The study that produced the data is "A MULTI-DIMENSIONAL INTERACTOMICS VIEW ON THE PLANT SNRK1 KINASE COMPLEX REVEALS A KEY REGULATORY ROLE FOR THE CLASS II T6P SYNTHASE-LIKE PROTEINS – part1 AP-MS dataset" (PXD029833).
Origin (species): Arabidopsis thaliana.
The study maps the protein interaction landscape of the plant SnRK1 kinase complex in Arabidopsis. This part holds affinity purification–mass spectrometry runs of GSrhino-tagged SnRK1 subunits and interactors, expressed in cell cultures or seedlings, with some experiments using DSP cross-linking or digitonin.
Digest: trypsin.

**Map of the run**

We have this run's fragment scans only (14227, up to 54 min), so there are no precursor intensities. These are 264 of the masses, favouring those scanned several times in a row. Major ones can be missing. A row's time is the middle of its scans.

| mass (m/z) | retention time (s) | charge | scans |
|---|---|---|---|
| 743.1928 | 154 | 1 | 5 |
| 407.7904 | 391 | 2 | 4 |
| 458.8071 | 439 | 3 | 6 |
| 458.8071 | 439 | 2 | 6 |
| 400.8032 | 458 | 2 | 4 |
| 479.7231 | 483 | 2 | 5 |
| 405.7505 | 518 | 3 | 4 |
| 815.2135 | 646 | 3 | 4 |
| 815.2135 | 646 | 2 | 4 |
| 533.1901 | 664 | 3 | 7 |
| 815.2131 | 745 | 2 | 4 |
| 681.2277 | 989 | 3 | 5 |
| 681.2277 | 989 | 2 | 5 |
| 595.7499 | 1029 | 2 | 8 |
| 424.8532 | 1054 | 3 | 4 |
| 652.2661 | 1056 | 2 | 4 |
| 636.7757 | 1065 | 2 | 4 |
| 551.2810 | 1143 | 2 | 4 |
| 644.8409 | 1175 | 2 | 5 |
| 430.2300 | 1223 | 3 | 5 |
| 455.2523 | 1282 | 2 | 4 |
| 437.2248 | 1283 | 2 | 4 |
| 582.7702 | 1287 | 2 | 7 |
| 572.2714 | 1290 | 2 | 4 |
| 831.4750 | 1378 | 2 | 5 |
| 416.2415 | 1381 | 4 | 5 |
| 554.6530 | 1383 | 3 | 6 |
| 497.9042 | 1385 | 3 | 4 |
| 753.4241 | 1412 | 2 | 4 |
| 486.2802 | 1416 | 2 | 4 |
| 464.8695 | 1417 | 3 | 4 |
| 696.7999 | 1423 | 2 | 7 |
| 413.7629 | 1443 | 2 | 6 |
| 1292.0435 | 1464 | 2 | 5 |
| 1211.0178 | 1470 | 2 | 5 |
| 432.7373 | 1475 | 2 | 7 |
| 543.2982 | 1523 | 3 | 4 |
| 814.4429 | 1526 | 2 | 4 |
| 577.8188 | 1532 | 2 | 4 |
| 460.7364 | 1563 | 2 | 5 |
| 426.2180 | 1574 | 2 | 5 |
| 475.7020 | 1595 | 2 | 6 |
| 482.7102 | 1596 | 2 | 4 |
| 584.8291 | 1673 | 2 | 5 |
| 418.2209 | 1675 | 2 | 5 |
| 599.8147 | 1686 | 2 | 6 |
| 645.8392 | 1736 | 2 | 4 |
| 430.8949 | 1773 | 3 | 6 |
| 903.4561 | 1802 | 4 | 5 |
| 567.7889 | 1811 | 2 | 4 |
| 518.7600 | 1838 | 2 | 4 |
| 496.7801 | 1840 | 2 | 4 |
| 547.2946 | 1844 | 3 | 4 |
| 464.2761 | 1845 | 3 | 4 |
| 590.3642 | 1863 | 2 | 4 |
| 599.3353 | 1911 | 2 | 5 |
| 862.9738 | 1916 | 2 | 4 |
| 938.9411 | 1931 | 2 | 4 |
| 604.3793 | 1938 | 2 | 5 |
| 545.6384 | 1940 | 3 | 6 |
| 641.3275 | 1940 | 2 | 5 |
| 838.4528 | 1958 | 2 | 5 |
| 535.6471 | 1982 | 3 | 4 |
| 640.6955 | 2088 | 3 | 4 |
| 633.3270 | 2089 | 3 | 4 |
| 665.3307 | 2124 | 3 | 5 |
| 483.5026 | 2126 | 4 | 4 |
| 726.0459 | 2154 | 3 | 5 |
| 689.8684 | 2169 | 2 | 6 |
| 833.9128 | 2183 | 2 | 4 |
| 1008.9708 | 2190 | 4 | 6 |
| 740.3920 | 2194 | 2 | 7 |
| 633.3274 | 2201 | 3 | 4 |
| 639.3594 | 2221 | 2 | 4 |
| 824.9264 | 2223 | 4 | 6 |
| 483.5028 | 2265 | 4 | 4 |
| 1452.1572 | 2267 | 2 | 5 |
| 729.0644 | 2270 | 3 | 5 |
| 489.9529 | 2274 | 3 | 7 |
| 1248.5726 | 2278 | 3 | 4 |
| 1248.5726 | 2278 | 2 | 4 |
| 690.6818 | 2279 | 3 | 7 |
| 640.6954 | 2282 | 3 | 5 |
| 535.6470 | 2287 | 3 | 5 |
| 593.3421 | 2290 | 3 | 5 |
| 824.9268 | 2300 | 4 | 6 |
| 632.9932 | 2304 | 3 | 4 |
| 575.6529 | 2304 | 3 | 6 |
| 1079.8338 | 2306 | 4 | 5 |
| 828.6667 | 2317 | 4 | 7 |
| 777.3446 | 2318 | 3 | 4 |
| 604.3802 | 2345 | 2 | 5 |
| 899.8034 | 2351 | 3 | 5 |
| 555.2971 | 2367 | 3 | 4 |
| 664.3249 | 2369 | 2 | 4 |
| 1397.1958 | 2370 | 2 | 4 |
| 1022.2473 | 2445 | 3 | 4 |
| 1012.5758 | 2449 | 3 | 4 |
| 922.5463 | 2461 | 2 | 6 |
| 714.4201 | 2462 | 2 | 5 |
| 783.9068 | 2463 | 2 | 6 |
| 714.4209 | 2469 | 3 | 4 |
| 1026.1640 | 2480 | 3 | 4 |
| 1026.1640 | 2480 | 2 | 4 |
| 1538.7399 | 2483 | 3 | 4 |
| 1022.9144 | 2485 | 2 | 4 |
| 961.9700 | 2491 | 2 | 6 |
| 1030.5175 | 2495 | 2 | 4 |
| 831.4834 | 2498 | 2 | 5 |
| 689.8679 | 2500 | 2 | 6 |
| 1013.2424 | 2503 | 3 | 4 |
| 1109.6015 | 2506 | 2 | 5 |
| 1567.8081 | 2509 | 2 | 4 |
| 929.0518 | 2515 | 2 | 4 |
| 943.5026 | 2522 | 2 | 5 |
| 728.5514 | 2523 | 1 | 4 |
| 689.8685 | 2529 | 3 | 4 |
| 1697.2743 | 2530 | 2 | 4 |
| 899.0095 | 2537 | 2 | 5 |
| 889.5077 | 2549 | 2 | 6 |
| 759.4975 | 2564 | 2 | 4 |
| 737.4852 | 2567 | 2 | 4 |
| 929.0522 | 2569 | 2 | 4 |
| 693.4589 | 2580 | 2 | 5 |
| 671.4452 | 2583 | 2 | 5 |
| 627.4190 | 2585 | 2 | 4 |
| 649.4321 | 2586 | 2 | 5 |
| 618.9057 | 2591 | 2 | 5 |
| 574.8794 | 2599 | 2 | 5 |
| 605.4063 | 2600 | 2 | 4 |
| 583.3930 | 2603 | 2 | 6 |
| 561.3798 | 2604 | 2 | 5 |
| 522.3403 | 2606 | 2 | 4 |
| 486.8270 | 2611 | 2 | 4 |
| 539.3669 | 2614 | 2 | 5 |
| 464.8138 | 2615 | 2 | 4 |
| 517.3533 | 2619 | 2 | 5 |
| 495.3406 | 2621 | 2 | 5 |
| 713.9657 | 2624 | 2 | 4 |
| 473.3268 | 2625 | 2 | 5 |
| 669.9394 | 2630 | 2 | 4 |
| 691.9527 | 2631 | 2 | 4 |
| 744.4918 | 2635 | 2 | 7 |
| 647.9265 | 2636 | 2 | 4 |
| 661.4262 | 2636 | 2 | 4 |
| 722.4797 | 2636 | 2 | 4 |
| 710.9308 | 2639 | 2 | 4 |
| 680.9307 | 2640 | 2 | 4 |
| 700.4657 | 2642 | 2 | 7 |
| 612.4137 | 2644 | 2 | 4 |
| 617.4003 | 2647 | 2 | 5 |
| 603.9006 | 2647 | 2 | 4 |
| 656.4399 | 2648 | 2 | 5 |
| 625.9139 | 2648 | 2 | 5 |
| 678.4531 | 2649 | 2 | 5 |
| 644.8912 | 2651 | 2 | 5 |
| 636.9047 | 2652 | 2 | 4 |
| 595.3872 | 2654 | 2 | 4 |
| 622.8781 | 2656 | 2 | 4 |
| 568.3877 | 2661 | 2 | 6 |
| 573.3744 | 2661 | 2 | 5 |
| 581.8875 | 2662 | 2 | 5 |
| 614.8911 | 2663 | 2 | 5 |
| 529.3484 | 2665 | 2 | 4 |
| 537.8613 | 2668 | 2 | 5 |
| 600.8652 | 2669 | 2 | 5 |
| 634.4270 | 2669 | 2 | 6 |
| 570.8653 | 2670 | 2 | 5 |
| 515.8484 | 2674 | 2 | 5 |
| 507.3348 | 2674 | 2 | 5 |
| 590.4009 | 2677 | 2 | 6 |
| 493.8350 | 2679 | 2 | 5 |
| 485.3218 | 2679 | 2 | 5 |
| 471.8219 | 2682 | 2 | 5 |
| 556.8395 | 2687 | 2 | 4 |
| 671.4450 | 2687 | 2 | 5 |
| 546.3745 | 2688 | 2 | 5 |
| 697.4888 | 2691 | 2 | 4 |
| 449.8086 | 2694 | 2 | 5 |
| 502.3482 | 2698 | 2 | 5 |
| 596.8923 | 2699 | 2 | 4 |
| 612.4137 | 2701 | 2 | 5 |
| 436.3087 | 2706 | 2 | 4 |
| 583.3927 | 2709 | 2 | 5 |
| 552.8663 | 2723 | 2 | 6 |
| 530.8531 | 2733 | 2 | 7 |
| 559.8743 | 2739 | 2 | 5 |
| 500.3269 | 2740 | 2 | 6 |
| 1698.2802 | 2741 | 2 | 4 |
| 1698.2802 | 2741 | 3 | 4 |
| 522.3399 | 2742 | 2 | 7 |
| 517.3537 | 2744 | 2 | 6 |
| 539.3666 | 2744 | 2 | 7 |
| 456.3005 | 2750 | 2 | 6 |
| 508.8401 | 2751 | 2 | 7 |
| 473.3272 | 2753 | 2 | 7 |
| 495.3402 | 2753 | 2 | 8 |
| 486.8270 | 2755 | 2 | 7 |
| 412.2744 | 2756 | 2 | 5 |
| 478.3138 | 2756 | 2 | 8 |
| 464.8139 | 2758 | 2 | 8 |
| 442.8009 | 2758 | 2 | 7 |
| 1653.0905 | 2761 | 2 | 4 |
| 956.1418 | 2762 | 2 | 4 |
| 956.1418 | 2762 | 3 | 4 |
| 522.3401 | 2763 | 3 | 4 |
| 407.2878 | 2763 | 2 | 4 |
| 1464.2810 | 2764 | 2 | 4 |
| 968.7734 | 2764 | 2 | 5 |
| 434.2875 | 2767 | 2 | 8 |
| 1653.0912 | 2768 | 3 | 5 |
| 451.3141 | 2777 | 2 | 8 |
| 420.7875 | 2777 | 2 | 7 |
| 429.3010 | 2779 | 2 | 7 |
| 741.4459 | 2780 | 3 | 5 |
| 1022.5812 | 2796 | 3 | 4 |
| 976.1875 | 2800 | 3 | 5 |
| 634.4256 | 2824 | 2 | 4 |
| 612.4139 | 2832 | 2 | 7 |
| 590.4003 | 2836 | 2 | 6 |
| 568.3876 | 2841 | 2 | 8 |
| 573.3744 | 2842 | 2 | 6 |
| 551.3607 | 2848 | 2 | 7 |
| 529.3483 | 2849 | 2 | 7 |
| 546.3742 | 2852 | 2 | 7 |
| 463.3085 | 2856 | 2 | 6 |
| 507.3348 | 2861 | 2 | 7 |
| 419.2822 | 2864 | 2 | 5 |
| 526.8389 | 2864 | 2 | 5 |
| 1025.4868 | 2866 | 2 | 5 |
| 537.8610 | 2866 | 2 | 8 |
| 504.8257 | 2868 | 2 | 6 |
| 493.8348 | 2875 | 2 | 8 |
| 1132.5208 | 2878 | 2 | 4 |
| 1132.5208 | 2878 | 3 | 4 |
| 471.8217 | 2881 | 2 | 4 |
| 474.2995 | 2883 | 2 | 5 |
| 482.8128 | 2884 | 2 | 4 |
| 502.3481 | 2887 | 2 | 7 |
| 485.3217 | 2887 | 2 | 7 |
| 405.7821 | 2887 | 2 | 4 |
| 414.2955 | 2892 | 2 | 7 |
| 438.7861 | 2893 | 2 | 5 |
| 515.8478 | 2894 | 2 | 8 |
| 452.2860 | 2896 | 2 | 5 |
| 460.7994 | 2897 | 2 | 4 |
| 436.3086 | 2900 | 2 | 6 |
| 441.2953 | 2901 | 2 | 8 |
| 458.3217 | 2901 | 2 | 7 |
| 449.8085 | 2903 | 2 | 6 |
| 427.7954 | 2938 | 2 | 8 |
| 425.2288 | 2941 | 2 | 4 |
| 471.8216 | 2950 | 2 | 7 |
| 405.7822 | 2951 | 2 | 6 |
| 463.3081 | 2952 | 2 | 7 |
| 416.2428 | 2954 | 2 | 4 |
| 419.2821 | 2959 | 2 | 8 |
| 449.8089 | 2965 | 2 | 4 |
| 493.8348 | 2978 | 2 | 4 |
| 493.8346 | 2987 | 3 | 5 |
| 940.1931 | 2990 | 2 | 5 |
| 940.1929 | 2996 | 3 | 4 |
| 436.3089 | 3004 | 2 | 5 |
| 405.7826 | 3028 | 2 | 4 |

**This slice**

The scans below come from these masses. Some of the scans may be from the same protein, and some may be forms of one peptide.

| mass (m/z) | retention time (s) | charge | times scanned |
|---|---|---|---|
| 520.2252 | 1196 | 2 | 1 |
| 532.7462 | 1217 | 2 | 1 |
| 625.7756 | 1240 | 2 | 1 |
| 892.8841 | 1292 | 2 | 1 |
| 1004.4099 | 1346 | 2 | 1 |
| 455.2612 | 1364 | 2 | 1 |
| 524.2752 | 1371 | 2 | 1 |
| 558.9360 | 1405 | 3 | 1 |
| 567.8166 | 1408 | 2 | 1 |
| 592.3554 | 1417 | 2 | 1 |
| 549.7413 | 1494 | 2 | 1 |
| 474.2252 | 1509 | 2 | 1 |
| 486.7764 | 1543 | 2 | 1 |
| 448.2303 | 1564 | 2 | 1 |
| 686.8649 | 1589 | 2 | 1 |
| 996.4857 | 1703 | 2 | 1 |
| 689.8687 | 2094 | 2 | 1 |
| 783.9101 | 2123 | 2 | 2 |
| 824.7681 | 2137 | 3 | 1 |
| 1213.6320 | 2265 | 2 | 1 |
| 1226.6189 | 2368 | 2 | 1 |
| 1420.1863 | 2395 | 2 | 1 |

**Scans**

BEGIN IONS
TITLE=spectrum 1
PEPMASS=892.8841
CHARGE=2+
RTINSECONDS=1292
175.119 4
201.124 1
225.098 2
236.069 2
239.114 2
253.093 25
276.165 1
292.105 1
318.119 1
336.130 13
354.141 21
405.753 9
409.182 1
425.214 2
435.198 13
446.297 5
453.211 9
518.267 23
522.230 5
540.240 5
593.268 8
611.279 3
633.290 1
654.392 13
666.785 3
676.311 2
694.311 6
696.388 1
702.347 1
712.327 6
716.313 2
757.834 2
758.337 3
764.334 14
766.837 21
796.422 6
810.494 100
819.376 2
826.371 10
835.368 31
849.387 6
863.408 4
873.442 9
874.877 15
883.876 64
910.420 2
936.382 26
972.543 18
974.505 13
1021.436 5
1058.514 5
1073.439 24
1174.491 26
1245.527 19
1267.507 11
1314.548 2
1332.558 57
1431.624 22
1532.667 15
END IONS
Suggested sequence: DHTVSATHGDMDQNTR
Confidence: 99%
Alternatives: none
Source protein: Eukaryotic initiation factor 4A-1 (EIF4A1, P41376) (or a close relative)
What each peak is: 175.119 = y1, 201.124 = int TV, 225.098 = a2, 239.114 = int HT, 253.093 = b2, 276.165 = y2, 336.130 = b3-H2O, 354.141 = b3, 425.214 = a4, 435.198 = b4-H2O, 453.211 = b4, 518.267 = y4, 522.230 = b5-H2O, 540.240 = b5, 593.268 = b6-H2O, 611.279 = b6, 633.290 = y5, 666.785 = y12++, 694.311 = b7-H2O, 712.327 = b7, 716.313 = y13++, 757.834 = y14-H2O++, 758.337 = y14-NH3++, 764.334 = y6, 766.837 = y14++, 826.371 = y15-H2O++, 835.368 = y15++, 849.387 = b8, 883.876 = parent-H2O++, 936.382 = y8, 1021.436 = b10, 1073.439 = y9, 1174.491 = y10, 1245.527 = y11, 1267.507 = b12, 1314.548 = y12-H2O, 1332.558 = y12, 1431.624 = y13, 1532.667 = y14

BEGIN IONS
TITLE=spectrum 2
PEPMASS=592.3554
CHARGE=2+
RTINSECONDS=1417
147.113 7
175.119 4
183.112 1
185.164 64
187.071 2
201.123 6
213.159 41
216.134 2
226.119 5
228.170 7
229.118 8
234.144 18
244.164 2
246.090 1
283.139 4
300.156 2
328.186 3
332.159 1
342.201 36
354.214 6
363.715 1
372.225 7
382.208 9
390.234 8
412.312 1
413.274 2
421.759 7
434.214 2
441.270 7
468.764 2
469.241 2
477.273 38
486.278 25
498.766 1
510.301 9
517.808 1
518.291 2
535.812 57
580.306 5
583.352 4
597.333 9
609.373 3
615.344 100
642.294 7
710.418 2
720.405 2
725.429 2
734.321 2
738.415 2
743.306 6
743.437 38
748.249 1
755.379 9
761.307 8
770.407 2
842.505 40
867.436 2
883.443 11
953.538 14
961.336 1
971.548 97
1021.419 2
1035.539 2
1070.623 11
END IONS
Suggested sequence: IVEVKPQGVSK
Confidence: 99%
Alternatives: none
Source protein: Probable alpha,alpha-trehalose-phosphate synthase [UDP-forming] 8 (TPS8, Q0WUI9) (or a close relative)
What each peak is: 147.113 = y1, 185.164 = a2, 201.123 = int VE-CO, 213.159 = b2, 216.134 = y2-H2O, 226.119 = int PQ, 228.170 = int VK, 229.118 = int VE, 234.144 = y2, 283.139 = int PQG, 328.186 = int VEV, 342.201 = b3, 354.214 = int KPQ, 372.225 = y7++, 382.208 = int PQGV, 390.234 = y4, 413.274 = a4, 421.759 = y8++, 441.270 = b4, 469.241 = int PQGVS, 477.273 = y9-H2O++, 486.278 = y9++, 510.301 = b10-H2O++, 518.291 = y5, 535.812 = y10++, 583.352 = parent-H2O++, 597.333 = y6-H2O, 615.344 = y6, 725.429 = y7-H2O, 743.437 = y7, 842.505 = y8, 953.538 = y9-H2O, 971.548 = y9, 1070.623 = y10

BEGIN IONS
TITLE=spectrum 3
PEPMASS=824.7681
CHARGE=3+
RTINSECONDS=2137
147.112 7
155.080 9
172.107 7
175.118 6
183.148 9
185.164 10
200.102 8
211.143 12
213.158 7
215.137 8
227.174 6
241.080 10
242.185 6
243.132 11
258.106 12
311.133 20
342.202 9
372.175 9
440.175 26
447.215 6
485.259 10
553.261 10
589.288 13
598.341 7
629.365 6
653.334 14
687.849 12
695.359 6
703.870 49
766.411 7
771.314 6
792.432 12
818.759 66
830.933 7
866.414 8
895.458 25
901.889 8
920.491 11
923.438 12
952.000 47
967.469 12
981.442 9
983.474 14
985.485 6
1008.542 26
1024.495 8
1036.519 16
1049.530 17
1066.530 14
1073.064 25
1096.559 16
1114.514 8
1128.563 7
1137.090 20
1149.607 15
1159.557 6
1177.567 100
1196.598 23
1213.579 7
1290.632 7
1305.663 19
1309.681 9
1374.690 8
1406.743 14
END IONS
Suggested sequence: QAQEIIEELLKPVDESQDFIK
Confidence: 99%
Alternatives: none
Source protein: KH domain-containing protein At2g38610 (At2g38610, Q9ZVI3)
What each peak is: 147.112 = y1, 172.107 = a2, 200.102 = b2, 215.137 = int EI-CO, 227.174 = int II, 242.185 = y2-H2O, 243.132 = int EI, 258.106 = int QE, 311.133 = b3-NH3, 372.175 = int IEE, 440.175 = b4-NH3, 485.259 = int EIIE, 553.261 = b5-NH3, 589.288 = y10++, 653.334 = y11++, 766.411 = y13++, 818.759 = parent-H2O+++, 830.933 = y14++, 866.414 = y7, 895.458 = y15++, 923.438 = b8-H2O, 952.000 = y16++, 981.442 = y8, 1008.542 = y17++, 1036.519 = b9-H2O, 1073.064 = y18++, 1137.090 = y19++, 1149.607 = b10-H2O, 1159.557 = y10-H2O, 1177.567 = y10, 1305.663 = y11

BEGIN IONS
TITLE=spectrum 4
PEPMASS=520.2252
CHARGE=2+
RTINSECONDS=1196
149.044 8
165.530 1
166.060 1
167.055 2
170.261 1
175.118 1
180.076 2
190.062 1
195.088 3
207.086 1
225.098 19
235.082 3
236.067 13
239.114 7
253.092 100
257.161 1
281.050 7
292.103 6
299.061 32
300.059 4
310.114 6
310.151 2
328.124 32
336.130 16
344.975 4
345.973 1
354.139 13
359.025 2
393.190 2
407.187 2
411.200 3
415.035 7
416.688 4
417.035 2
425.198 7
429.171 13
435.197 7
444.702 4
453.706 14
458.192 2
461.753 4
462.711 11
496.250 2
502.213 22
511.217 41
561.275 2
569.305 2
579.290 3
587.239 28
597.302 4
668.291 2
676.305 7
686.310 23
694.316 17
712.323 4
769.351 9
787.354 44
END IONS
Compared with scan 1, this peptide measures about 745.32 Da lighter. Recurring here: scan 1's b2, b3 and b7. Moved by the same mass: scan 1's y9 to 328.124 (y3 here), y10 to 429.171 (y4 here), y12 to 587.239 (y6 here), y13 to 686.310 (y7 here), y14 to 787.354 (y8 here).
Suggested sequence: DHTVSATHGD
Confidence: 99%
Alternatives: none
Source protein: Eukaryotic initiation factor 4A-1 (EIF4A1, P41376) (or a close relative)
What each peak is: 195.088 = int HG, 225.098 = a2, 235.082 = b2-H2O, 239.114 = int HT, 253.092 = b2, 310.114 = y3-H2O, 310.151 = int ATH, 328.124 = y3, 336.130 = b3-H2O, 354.139 = b3, 425.198 = b8++, 429.171 = y4, 435.197 = b4-H2O, 444.702 = b9-H2O++, 453.706 = b9++, 462.711 = y9++, 511.217 = parent-H2O++, 587.239 = y6, 668.291 = y7-H2O, 686.310 = y7, 694.316 = b7-H2O, 712.323 = b7, 769.351 = y8-H2O, 787.354 = y8

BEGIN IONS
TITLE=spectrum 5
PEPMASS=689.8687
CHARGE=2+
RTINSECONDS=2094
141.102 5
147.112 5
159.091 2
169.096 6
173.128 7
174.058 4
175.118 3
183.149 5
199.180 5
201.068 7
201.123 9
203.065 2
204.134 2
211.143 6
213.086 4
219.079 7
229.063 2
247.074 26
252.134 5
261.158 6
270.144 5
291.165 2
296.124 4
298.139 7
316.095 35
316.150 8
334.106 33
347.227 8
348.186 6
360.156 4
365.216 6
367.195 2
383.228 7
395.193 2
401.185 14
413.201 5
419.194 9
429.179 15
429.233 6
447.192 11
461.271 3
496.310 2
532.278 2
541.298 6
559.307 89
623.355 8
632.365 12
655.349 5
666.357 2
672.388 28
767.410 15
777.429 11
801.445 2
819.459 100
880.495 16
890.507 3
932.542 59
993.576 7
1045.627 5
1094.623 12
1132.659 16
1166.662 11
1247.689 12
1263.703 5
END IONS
Suggested sequence: MDSLIFLPDTVK
Confidence: 99%
Alternatives: none
Source protein: a variant or close relative of G patch domain-containing protein TGH (TGH, Q8GXN9)
What each peak is: 147.112 = y1, 173.128 = int SL-CO, 183.149 = int LP-CO, 201.123 = int SL, 203.065 = int DS, 211.143 = int LP, 213.086 = int PD, 219.079 = a2, 229.063 = b2-H2O, 247.074 = b2, 261.158 = int IF, 298.139 = int DSL-H2O, 316.095 = b3-H2O, 316.150 = int DSL, 334.106 = b3, 347.227 = y3, 413.201 = int PDTV, 419.194 = a4, 429.179 = b4-H2O, 429.233 = int DSLI, 447.192 = b4, 461.271 = int SLIF, 541.298 = y5-H2O, 559.307 = y5, 672.388 = y6, 801.445 = y7-H2O, 819.459 = y7, 932.542 = y8, 1045.627 = y9, 1132.659 = y10, 1247.689 = y11

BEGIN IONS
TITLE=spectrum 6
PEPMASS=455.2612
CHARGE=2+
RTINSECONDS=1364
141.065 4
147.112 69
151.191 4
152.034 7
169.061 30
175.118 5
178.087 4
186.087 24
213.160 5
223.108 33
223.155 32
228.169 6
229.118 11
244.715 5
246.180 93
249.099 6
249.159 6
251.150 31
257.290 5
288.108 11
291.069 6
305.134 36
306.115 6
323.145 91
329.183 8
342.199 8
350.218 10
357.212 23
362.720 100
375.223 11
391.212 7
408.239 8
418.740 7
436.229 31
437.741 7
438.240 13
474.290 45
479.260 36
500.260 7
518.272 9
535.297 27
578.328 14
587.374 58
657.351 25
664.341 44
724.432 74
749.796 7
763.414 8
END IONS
Suggested sequence: GQHIVEVK
Confidence: 99%
Alternatives: none
Source protein: Probable alpha,alpha-trehalose-phosphate synthase [UDP-forming] 8 (TPS8, Q0WUI9) (or a close relative)
What each peak is: 147.112 = y1, 169.061 = b2-NH3, 186.087 = b2, 213.160 = int IV, 223.155 = int HI-CO, 228.169 = y2-H2O, 229.118 = int VE, 246.180 = y2, 251.150 = int HI, 305.134 = b3-H2O, 306.115 = b3-NH3, 323.145 = b3, 342.199 = int IVE, 350.218 = int HIV, 357.212 = y3-H2O, 362.720 = y6++, 375.223 = y3, 436.229 = b4, 474.290 = y4, 479.260 = int HIVE, 518.272 = b5-NH3, 535.297 = b5, 587.374 = y5, 664.341 = b6, 724.432 = y6, 763.414 = b7

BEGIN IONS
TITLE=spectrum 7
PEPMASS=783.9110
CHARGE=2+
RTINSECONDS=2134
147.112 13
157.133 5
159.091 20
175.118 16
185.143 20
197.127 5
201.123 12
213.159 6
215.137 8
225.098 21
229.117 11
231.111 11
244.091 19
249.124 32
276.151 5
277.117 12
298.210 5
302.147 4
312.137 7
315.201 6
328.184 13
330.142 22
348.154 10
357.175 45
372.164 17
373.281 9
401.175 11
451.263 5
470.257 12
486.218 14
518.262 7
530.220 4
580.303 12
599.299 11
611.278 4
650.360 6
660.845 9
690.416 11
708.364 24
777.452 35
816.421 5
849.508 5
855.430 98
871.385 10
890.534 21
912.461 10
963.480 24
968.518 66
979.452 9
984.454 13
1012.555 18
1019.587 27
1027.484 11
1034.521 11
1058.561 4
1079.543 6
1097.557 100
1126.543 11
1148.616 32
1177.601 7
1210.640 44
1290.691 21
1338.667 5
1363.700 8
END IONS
Suggested sequence: EFAAEEISSMVLIK
Confidence: 85%
Alternatives: none
Source protein: Heat shock 70 kDa protein 1 (HSP70-1, P22953)
What each peak is: 147.112 = y1, 249.124 = a2, 277.117 = b2, 330.142 = b3-H2O, 348.154 = b3, 373.281 = y3, 401.175 = b4-H2O, 530.220 = b5-H2O, 690.416 = y6, 777.452 = y7, 890.534 = y8, 1148.616 = y10, 1290.691 = y12
Further peaks fit a co-eluting peptide: IDQLEIFQEYLR (2+), giving 175.118 = y1, 229.117 = b2, 357.175 = b3, 451.263 = y3, 470.257 = b4, 580.303 = y4, 599.299 = b5, 708.364 = y5, 855.430 = y6, 968.518 = y7, 1097.557 = y8, 1210.640 = y9

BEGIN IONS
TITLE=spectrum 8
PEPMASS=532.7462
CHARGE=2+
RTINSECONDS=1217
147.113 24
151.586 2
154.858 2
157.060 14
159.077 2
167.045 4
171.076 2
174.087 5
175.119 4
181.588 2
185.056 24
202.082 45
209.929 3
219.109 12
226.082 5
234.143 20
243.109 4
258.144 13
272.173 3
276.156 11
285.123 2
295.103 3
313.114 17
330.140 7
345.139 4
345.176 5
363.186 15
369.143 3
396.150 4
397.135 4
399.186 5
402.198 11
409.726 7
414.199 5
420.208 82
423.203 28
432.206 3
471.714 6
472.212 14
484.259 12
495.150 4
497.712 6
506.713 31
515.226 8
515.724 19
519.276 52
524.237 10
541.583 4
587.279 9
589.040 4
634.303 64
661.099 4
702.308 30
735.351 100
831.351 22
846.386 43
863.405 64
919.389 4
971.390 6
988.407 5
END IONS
Suggested sequence: SNQTDVGSEK
Confidence: 99%
Alternatives: none
Source protein: Pre-mRNA-splicing factor SYF2 (C24_LOCUS7879, A0A5S9WYU9)
What each peak is: 147.113 = y1, 174.087 = a2, 185.056 = b2-NH3, 202.082 = b2, 243.109 = int NQ, 258.144 = y2-H2O, 276.156 = y2, 313.114 = b3-NH3, 330.140 = b3, 345.139 = int QTD, 345.176 = y3-H2O, 363.186 = y3, 402.198 = y4-H2O, 420.208 = y4, 423.203 = y8-H2O++, 432.206 = y8++, 519.276 = y5, 524.237 = parent-NH3++, 634.303 = y6, 702.308 = b7, 735.351 = y7, 846.386 = y8-NH3, 863.405 = y8

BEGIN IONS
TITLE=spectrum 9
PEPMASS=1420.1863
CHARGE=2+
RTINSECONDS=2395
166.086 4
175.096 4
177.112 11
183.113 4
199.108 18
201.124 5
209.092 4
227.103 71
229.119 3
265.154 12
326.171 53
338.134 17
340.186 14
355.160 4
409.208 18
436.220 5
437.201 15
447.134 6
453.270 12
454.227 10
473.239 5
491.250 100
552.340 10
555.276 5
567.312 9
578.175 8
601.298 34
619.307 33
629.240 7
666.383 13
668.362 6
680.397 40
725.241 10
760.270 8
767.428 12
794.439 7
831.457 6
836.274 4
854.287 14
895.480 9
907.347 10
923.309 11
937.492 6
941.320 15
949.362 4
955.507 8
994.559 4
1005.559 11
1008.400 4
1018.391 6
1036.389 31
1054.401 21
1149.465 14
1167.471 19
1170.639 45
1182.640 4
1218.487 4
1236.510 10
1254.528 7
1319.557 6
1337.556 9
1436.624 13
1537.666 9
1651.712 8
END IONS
Suggested sequence: SDEDMFESILSTVTNPELLVQPEVF
Confidence: 99%
Alternatives: none
Source protein: Probable alpha,alpha-trehalose-phosphate synthase [UDP-forming] 8 (TPS8, Q0WUI9)
What each peak is: 166.086 = y1, 183.113 = int SI-H2O, 199.108 = int PE-CO, 201.124 = int SI, 209.092 = int PE-H2O, 227.103 = int PE, 229.119 = int EV, 265.154 = y2, 326.171 = int PEV, 340.186 = int PEL, 355.160 = int QPE, 447.134 = b4, 453.270 = int PELL, 454.227 = int NPEL, 473.239 = y4-H2O, 491.250 = y4, 552.340 = int PELLV, 578.175 = b5, 601.298 = y5-H2O, 619.307 = y5, 680.397 = int PELLVQ, 725.241 = b6, 831.457 = y7, 836.274 = b7-H2O, 854.287 = b7, 923.309 = b8-H2O, 941.320 = b8, 1036.389 = b9-H2O, 1054.401 = b9, 1149.465 = b10-H2O, 1167.471 = b10, 1170.639 = y10, 1236.510 = b11-H2O, 1254.528 = b11, 1337.556 = b12-H2O, 1436.624 = b13-H2O, 1537.666 = b14-H2O, 1651.712 = b15-H2O

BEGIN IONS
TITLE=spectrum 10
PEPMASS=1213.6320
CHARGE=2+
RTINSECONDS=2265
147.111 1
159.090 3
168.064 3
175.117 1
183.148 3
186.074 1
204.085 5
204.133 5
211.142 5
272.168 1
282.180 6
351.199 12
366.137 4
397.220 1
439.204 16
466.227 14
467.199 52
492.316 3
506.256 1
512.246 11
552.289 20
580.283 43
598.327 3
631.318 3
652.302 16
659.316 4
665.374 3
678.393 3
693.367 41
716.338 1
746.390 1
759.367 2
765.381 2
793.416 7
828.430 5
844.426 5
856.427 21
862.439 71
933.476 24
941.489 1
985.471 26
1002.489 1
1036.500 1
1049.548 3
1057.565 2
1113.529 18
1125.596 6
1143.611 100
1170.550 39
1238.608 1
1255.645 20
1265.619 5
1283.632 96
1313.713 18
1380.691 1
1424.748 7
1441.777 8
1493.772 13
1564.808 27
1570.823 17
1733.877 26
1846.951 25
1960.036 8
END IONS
Suggested sequence: (pyro)-QAFHILYEQGIPLAPLWDFGK
Confidence: 99%
Alternatives: none
Source protein: Sucrose nonfermenting 4-like protein (SNF4, Q944A6)
What each peak is: 147.111 = y1, 159.090 = imm W, 183.148 = int IP-CO, 204.133 = y2, 211.142 = int IP, 282.180 = int PLA, 351.199 = y3, 397.220 = int PLW, 439.204 = a4, 466.227 = y4, 467.199 = b4, 492.316 = int PLAPL, 512.246 = int PLWD, 552.289 = a5, 580.283 = b5, 652.302 = y5, 659.316 = int PLWDF, 665.374 = a6, 678.393 = int PLAPLW, 693.367 = b6, 716.338 = int PLWDFG, 765.381 = y6, 828.430 = a7, 844.426 = y7-H2O, 856.427 = b7, 862.439 = y7, 933.476 = y8, 985.471 = b8, 1113.529 = b9, 1125.596 = y10-H2O, 1143.611 = y10, 1170.550 = b10, 1255.645 = a11, 1265.619 = b11-H2O, 1283.632 = b11, 1313.713 = y12, 1380.691 = b12, 1424.748 = y13-NH3, 1441.777 = y13, 1493.772 = b13, 1564.808 = b14, 1570.823 = y14, 1733.877 = y15, 1846.951 = y16, 1960.036 = y17

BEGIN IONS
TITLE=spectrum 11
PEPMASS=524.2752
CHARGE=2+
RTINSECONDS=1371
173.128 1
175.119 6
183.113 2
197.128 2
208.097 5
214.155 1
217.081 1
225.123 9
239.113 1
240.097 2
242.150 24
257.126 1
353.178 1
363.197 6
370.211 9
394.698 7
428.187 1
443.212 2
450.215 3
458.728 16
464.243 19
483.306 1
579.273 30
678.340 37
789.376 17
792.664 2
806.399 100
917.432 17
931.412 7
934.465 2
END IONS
Suggested sequence: LQQVDTSTR
Confidence: 99%
Alternatives: none
Source protein: Keratin, type II cytoskeletal 1 (KRT1, P04264, Homo sapiens) (or a close relative), a common contaminant
What each peak is: 175.119 = y1, 214.155 = a2, 217.081 = int DT, 225.123 = b2-NH3, 242.150 = b2, 257.126 = int QQ, 353.178 = b3-NH3, 363.197 = y3, 370.211 = b3, 394.698 = y7-H2O++, 458.728 = y8-H2O++, 464.243 = y4, 579.273 = y5, 678.340 = y6, 789.376 = y7-NH3, 806.399 = y7, 917.432 = y8-NH3, 934.465 = y8

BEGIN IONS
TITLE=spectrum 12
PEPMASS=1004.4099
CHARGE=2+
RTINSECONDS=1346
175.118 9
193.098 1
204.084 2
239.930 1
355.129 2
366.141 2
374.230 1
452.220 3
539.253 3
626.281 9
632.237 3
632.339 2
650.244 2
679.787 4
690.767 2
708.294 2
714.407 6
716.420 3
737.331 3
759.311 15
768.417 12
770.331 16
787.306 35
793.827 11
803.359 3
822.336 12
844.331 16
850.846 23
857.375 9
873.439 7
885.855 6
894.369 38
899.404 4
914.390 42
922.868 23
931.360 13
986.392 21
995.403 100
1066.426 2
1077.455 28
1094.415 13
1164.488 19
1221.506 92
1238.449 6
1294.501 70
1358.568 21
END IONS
Suggested sequence: YGSGGGGGGHGSYGSGSSSGGYR
Confidence: 99%
Alternatives: none
Source protein: Keratin, type II cytoskeletal 1 (KRT1, P04264, Homo sapiens) (or a close relative), a common contaminant
What each peak is: 175.118 = y1, 193.098 = a2, 452.220 = y4, 539.253 = y5, 626.281 = y6, 632.237 = b9-H2O, 650.244 = b9, 679.787 = y14++, 708.294 = y15++, 759.311 = a10, 770.331 = y8, 787.306 = b10, 793.827 = y18++, 822.336 = y19++, 844.331 = b11, 850.846 = y20++, 857.375 = y9, 885.855 = y21-NH3++, 894.369 = y21++, 914.390 = y10, 922.868 = y22++, 931.360 = b12, 995.403 = parent-H2O++, 1066.426 = a13, 1077.455 = y11, 1094.415 = b13, 1164.488 = y12, 1221.506 = y13, 1238.449 = b15, 1358.568 = y14

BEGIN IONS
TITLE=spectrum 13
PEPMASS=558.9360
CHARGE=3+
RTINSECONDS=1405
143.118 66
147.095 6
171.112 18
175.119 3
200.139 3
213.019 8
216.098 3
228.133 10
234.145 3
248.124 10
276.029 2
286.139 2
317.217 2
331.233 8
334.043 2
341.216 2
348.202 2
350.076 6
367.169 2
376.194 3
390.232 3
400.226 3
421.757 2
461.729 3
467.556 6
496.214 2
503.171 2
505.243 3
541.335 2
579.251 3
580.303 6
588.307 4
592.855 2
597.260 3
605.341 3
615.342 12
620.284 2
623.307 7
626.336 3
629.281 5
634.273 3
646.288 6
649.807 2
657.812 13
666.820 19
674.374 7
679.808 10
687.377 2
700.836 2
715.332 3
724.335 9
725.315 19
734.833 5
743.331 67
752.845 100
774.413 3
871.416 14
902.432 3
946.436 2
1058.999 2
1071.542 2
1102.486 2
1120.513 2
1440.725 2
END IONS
Suggested sequence: GLGDSSSSLKPSSSHTQ
Confidence: 99%
Alternatives: none
Source protein: Probable alpha,alpha-trehalose-phosphate synthase [UDP-forming] 8 (TPS8, Q0WUI9)
What each peak is: 143.118 = a2, 171.112 = b2, 200.139 = a3, 228.133 = b3, 248.124 = y2, 286.139 = int LGD, 367.169 = y3-H2O, 496.214 = int PSSSH, 597.260 = int PSSSHT, 623.307 = y12++, 657.812 = y13-H2O++, 666.820 = y13++, 715.332 = y14-H2O++, 724.335 = y14++, 725.315 = y7-H2O, 743.331 = y7, 752.845 = y15++, 1071.542 = y10

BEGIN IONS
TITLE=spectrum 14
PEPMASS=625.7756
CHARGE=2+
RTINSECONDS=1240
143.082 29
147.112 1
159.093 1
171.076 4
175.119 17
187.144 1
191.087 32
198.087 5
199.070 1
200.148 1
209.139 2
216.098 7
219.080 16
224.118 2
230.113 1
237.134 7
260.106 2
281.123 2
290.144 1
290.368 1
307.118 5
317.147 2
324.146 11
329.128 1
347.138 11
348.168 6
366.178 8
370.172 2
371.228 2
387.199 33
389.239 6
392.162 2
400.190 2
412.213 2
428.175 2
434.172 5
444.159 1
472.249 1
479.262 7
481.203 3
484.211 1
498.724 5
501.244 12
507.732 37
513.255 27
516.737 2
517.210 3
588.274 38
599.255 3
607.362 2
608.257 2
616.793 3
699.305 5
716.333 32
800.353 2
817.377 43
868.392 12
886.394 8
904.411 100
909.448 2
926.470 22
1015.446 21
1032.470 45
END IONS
Suggested sequence: SMQSTQSNPDR
Confidence: 99%
Alternatives: none
Source protein: NOT2/NOT3/NOT5 C-terminal domain-containing protein (AN1_LOCUS836, A0A654EIE3)
What each peak is: 175.119 = y1, 191.087 = a2, 198.087 = int QS-H2O, 216.098 = int QS, 219.080 = b2, 230.113 = int TQ, 260.106 = int MQ, 290.144 = y2, 317.147 = int QST, 329.128 = b3-H2O, 347.138 = b3, 370.172 = y3-NH3, 387.199 = y3, 400.190 = y7-H2O++, 434.172 = b4, 484.211 = y4-NH3, 501.244 = y4, 507.732 = y9-H2O++, 516.737 = y9++, 517.210 = b5-H2O, 588.274 = y5, 699.305 = y6-NH3, 716.333 = y6, 800.353 = y7-NH3, 817.377 = y7, 886.394 = y8-H2O, 904.411 = y8, 1015.446 = y9-NH3, 1032.470 = y9

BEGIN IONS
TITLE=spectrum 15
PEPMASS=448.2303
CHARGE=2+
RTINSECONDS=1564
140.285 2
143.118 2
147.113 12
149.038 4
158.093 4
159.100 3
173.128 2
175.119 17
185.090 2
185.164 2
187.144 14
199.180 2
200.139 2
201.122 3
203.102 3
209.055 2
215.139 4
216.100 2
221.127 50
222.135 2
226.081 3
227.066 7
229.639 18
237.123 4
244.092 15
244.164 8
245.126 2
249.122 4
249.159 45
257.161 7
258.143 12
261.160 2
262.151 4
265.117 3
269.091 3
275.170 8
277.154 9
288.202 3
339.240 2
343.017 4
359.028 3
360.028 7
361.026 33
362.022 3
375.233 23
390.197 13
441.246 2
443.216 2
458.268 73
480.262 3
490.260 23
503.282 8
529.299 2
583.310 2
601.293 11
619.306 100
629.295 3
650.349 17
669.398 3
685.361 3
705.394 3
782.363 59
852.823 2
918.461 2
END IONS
Suggested sequence: LYEDLSR
Confidence: 99%
Alternatives: none
Source protein: G patch domain-containing protein TGH (TGH, Q8GXN9)
What each peak is: 158.093 = y1-NH3, 173.128 = int LS-CO, 175.119 = y1, 201.122 = int LS, 237.123 = y4-NH3++, 245.126 = y2-NH3, 249.159 = a2, 262.151 = y2, 277.154 = b2, 375.233 = y3, 490.260 = y4, 601.293 = y5-H2O, 619.306 = y5, 782.363 = y6

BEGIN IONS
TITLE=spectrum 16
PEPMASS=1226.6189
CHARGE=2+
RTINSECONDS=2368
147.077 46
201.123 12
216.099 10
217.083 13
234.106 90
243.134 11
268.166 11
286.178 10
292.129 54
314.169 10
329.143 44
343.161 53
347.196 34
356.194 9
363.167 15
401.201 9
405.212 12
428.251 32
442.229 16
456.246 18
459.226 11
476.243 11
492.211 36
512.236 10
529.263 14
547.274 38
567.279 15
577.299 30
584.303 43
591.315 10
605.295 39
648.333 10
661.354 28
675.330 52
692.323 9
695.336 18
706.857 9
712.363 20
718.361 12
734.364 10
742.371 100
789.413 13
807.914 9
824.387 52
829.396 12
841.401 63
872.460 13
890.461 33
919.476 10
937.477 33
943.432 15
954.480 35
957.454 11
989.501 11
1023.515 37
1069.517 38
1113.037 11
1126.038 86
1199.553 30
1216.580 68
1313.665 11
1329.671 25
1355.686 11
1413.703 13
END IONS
Suggested sequence: LDNLQQEIDFLTALYQAELSQ
Confidence: 99%
Alternatives: none
Source protein: Keratin, type II cytoskeletal 1 (KRT1, P04264, Homo sapiens) (or a close relative), a common contaminant
What each peak is: 147.077 = y1, 201.123 = a2, 216.099 = y2-H2O, 217.083 = y2-NH3, 234.106 = y2, 243.134 = int EI, 268.166 = int LTA-H2O, 286.178 = int LTA, 292.129 = int YQ, 314.169 = int AEL, 329.143 = int QAE, 343.161 = b3, 347.196 = y3, 356.194 = int NLQ, 363.167 = int YQA, 401.201 = int AELS, 405.212 = int LYQ, 428.251 = a4, 442.229 = int QAEL, 456.246 = b4, 476.243 = y4, 492.211 = int YQAE, 529.263 = y5-H2O, 547.274 = y5, 567.279 = b5-NH3, 584.303 = b5, 675.330 = y6, 695.336 = b6-NH3, 712.363 = b6, 824.387 = b7-NH3, 841.401 = b7, 937.477 = b8-NH3, 954.480 = b8, 1069.517 = b9, 1199.553 = b10-NH3, 1216.580 = b10, 1329.671 = b11, 1413.703 = b12-NH3

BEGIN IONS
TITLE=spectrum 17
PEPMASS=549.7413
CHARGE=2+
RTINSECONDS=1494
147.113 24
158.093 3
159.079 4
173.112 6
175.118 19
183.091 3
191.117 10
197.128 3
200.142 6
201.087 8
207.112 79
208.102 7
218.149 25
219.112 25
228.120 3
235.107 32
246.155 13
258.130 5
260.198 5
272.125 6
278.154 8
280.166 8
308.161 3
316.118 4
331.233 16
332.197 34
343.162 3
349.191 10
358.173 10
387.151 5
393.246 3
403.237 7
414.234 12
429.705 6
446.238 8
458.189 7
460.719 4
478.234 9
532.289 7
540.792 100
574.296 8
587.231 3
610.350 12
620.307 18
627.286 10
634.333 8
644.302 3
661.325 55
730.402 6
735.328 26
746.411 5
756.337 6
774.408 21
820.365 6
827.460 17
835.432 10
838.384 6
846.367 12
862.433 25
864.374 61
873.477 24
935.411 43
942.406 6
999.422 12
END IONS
Suggested sequence: YAEDAAEAMK
Confidence: 98%
Alternatives: none
Source protein: Serine/arginine-rich SC35-like splicing factor SCL28 (SCL28, Q1PDV2)
What each peak is: 147.113 = y1, 207.112 = a2, 235.107 = b2, 272.125 = int AAE, 278.154 = y2, 343.162 = int AAEA, 349.191 = y3, 387.151 = int AEDA, 478.234 = y4, 620.307 = y6, 735.328 = y7, 846.367 = y8-H2O, 864.374 = y8, 935.411 = y9

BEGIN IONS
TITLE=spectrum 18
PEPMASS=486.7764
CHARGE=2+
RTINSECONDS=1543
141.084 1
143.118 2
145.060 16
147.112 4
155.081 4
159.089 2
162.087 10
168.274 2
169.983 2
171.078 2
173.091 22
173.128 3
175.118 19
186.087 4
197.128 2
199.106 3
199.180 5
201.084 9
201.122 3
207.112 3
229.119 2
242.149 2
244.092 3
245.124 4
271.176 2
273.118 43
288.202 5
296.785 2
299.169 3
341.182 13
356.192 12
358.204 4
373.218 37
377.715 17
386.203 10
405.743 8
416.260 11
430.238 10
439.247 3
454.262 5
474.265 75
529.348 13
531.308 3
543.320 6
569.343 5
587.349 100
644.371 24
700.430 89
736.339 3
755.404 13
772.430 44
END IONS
Suggested sequence: SGQLLTPTR
Confidence: 99%
Alternatives: none
Source protein: Sucrose nonfermenting 4-like protein (SNF4, Q944A6)
What each peak is: 145.060 = b2, 175.118 = y1, 186.087 = int GQ, 199.106 = int TP, 242.149 = int QL, 245.124 = a3, 273.118 = b3, 299.169 = int GQL, 356.192 = y3-NH3, 358.204 = a4, 373.218 = y3, 386.203 = b4, 405.743 = y7-H2O++, 474.265 = y4, 569.343 = y5-H2O, 587.349 = y5, 700.430 = y6

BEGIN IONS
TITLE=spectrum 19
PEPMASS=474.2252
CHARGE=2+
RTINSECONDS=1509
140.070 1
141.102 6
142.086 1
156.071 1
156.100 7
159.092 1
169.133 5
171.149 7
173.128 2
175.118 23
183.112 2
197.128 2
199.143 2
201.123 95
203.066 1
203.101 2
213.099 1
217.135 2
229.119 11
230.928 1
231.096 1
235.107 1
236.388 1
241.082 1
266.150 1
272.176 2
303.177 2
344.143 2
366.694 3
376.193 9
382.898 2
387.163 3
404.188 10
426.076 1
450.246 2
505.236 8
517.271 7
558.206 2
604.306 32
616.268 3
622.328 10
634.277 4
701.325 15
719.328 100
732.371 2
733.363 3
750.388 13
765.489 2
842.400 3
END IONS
Suggested sequence: DIDSINDR
Confidence: 75%
Alternatives: none
Source protein: Pre-mRNA-splicing factor SYF2 (C24_LOCUS7879, A0A5S9WYU9), if the peptide is right
What each peak is: 175.118 = y1, 201.123 = a2, 203.066 = int DS, 229.119 = b2, 344.143 = b3, 387.163 = y3-NH3, 404.188 = y3, 517.271 = y4, 604.306 = y5, 701.325 = y6-H2O, 719.328 = y6

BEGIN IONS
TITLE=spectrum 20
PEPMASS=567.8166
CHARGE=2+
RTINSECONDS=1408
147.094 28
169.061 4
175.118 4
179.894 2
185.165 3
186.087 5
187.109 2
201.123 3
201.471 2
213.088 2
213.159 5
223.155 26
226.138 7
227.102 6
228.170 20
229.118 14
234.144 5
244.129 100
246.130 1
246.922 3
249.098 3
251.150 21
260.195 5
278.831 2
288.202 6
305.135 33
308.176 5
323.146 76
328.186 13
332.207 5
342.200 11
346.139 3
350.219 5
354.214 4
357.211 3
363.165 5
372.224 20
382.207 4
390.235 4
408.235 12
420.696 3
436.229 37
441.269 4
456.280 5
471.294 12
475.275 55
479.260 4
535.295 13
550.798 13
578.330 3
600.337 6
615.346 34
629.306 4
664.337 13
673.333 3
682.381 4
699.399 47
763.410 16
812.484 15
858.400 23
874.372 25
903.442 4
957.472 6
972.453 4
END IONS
Relative to scan 6, this peptide measures about 225.11 Da heavier. Shared peaks include scan 6's b2, b3, b4, b5, b6 and b7. Shifted by that mass: that scan's y1 to 372.224 (y3 here), y2 to 471.294 (y4 here), y3 to 600.337 (y5 here), y4 to 699.399 (y6 here), y5 to 812.484 (y7 here).
Suggested sequence: GQHIVEVKPQ
Confidence: 99%
Alternatives: none
Source protein: Probable alpha,alpha-trehalose-phosphate synthase [UDP-forming] 8 (TPS8, Q0WUI9) (or a close relative)
What each peak is: 169.061 = b2-NH3, 185.165 = int IV-CO, 186.087 = b2, 201.123 = int VE-CO, 213.159 = int IV, 223.155 = int HI-CO, 227.102 = y2-NH3, 228.170 = int VK, 229.118 = int VE, 244.129 = y2, 251.150 = int HI, 305.135 = b3-H2O, 323.146 = b3, 328.186 = int VEV, 342.200 = int IVE, 350.219 = int HIV, 354.214 = y3-H2O, 357.211 = int EVK, 372.224 = y3, 382.207 = b7++, 408.235 = a4, 436.229 = b4, 441.269 = int IVEV, 456.280 = int VEVK, 471.294 = y4, 475.275 = y8++, 479.260 = int HIVE, 535.295 = b5, 600.337 = y5, 664.337 = b6, 682.381 = y6-NH3, 699.399 = y6, 763.410 = b7, 812.484 = y7

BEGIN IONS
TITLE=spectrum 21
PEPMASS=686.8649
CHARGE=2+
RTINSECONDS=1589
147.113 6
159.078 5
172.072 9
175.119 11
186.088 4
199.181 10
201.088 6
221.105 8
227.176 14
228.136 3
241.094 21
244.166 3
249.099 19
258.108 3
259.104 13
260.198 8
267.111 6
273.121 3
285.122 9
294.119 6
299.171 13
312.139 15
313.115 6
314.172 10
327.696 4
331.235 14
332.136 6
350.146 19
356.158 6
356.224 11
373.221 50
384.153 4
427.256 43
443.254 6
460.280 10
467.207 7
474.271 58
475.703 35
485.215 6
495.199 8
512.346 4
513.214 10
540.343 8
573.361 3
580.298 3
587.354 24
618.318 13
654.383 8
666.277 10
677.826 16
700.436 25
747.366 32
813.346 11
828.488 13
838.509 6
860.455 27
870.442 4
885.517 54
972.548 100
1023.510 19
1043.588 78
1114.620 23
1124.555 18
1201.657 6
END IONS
Relative to scan 18, the neutral mass is about 400.18 Da heavier. Recurring here: scan 18's y1, y3, y4, y5 and y6.
Suggested sequence: GNSAASGQLLTPTR
Confidence: 99%
Alternatives: none
Source protein: Sucrose nonfermenting 4-like protein (SNF4, Q944A6)
What each peak is: 159.078 = int SA, 172.072 = b2, 175.119 = y1, 186.088 = int GQ, 199.181 = int LL-CO, 227.176 = int LL, 241.094 = b3-H2O, 259.104 = b3, 273.121 = int NSA, 299.171 = int GQL, 313.115 = b4-NH3, 373.221 = y3, 384.153 = b5-NH3, 474.271 = y4, 587.354 = y5, 700.436 = y6, 828.488 = y7, 885.517 = y8, 972.548 = y9, 1043.588 = y10, 1114.620 = y11, 1201.657 = y12

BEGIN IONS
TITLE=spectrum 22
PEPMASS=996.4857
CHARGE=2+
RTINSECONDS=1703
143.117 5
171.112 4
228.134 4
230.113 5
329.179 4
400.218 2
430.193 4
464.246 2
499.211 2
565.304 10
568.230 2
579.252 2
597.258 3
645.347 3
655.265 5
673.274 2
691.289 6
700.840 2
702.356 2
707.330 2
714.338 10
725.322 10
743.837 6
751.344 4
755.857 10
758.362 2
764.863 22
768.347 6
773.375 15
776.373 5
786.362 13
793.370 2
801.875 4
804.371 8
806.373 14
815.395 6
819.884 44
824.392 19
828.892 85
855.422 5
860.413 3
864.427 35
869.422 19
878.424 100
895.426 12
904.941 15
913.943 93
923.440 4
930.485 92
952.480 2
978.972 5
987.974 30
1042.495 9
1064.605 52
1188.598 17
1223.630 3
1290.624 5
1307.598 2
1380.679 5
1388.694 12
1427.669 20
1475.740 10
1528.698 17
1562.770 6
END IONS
Against scan 13, this peptide measures about 317.17 Da heavier. Shared peaks include that scan's b2 and b3. Shifted by that mass: that scan's y10 to 1388.694 (y13 here).
Suggested sequence: GLGDSSSSLKPSSSHTQVAF
Confidence: 99%
Alternatives: none
Source protein: Probable alpha,alpha-trehalose-phosphate synthase [UDP-forming] 8 (TPS8, Q0WUI9)
What each peak is: 143.117 = a2, 171.112 = b2, 228.134 = b3, 230.113 = int TQ, 329.179 = int TQV, 400.218 = int KPSS, 430.193 = b5, 464.246 = y4, 499.211 = b6-H2O, 597.258 = int PSSSHT, 673.274 = b8-H2O, 691.289 = b8, 702.356 = y6, 714.338 = b15++, 755.857 = b16-H2O++, 764.863 = b16++, 773.375 = y15-NH3++, 776.373 = a9, 786.362 = b9-H2O, 804.371 = b9, 819.884 = b17-H2O++, 828.892 = b17++, 869.422 = b18-H2O++, 878.424 = b18++, 904.941 = b19-H2O++, 913.943 = b19++, 987.974 = parent-NH3++, 1042.495 = y10-H2O, 1188.598 = y11, 1290.624 = b14, 1388.694 = y13, 1427.669 = b15, 1475.740 = y14, 1528.698 = b16, 1562.770 = y15

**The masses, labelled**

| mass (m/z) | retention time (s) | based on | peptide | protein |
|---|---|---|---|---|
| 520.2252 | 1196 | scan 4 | DHTVSATHGD | EIF4A1 (or a close relative) |
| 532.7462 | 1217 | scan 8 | SNQTDVGSEK | Pre-mRNA-splicing factor SYF2 (A0A5S9WYU9) |
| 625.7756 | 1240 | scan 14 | SMQSTQSNPDR | NOT2/NOT3/NOT5 C-terminal domain-containing protein (A0A654EIE3) |
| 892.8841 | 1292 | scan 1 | DHTVSATHGDMDQNTR | EIF4A1 (or a close relative) |
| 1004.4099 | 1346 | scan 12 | YGSGGGGGGHGSYGSGSSSGGYR | KRT1 of Homo sapiens (or a close relative), a contaminant |
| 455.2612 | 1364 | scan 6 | GQHIVEVK | TPS8 (or a close relative) |
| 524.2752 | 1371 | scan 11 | LQQVDTSTR | KRT1 of Homo sapiens (or a close relative), a contaminant |
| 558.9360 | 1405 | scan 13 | GLGDSSSSLKPSSSHTQ | TPS8 |
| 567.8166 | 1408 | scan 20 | GQHIVEVKPQ | TPS8 (or a close relative) |
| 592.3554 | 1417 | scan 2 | IVEVKPQGVSK | TPS8 (or a close relative) |
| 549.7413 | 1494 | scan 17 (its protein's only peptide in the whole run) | YAEDAAEAMK | SCL28 (rests on one peptide) |
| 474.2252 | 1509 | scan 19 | DIDSINDR (uncertain) | Pre-mRNA-splicing factor SYF2 (A0A5S9WYU9), if the peptide is right |
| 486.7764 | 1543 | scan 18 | SGQLLTPTR | SNF4 |
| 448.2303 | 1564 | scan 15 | LYEDLSR | TGH |
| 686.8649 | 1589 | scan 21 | GNSAASGQLLTPTR | SNF4 |
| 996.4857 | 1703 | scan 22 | GLGDSSSSLKPSSSHTQVAF | TPS8 |
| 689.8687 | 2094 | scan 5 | MDSLIFLPDTVK | a variant or close relative of TGH |
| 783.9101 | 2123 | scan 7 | EFAAEEISSMVLIK | HSP70-1 |
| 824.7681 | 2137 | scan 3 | QAQEIIEELLKPVDESQDFIK | At2g38610 |
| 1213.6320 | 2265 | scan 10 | (pyro)-QAFHILYEQGIPLAPLWDFGK | SNF4 |
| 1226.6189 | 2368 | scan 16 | LDNLQQEIDFLTALYQAELSQ | KRT1 of Homo sapiens (or a close relative), a contaminant |
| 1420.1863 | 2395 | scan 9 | SDEDMFESILSTVTNPELLVQPEVF | TPS8 |

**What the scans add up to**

- Scans 1 and 4: 2 peptides of Eukaryotic initiation factor 4A-1 (EIF4A1, P41376). These scans cover residues 302-317 of its 412 residues. Each could also come from a close relative.
- Scans 2, 6, 9, 13, 20 and 22: 6 peptides of Probable alpha,alpha-trehalose-phosphate synthase [UDP-forming] 8 (TPS8, Q0WUI9). These scans cover residues 740-753, 782-806 and 833-852 of its 856 residues. 3 of the peptides could also come from a close relative.
- Scans 5 and 15: 2 peptides of G patch domain-containing protein TGH (TGH, Q8GXN9) or of its close relatives.
- Scans 10, 18 and 21: 3 peptides of Sucrose nonfermenting 4-like protein (SNF4, Q944A6). These scans cover residues 11-24 and 183-203 of its 487 residues.
- Scans 11, 12 and 16: 3 peptides of Keratin, type II cytoskeletal 1 (KRT1, P04264, Homo sapiens), a common contaminant. These scans cover residues 215-223, 305-325 and 566-588 of its 644 residues.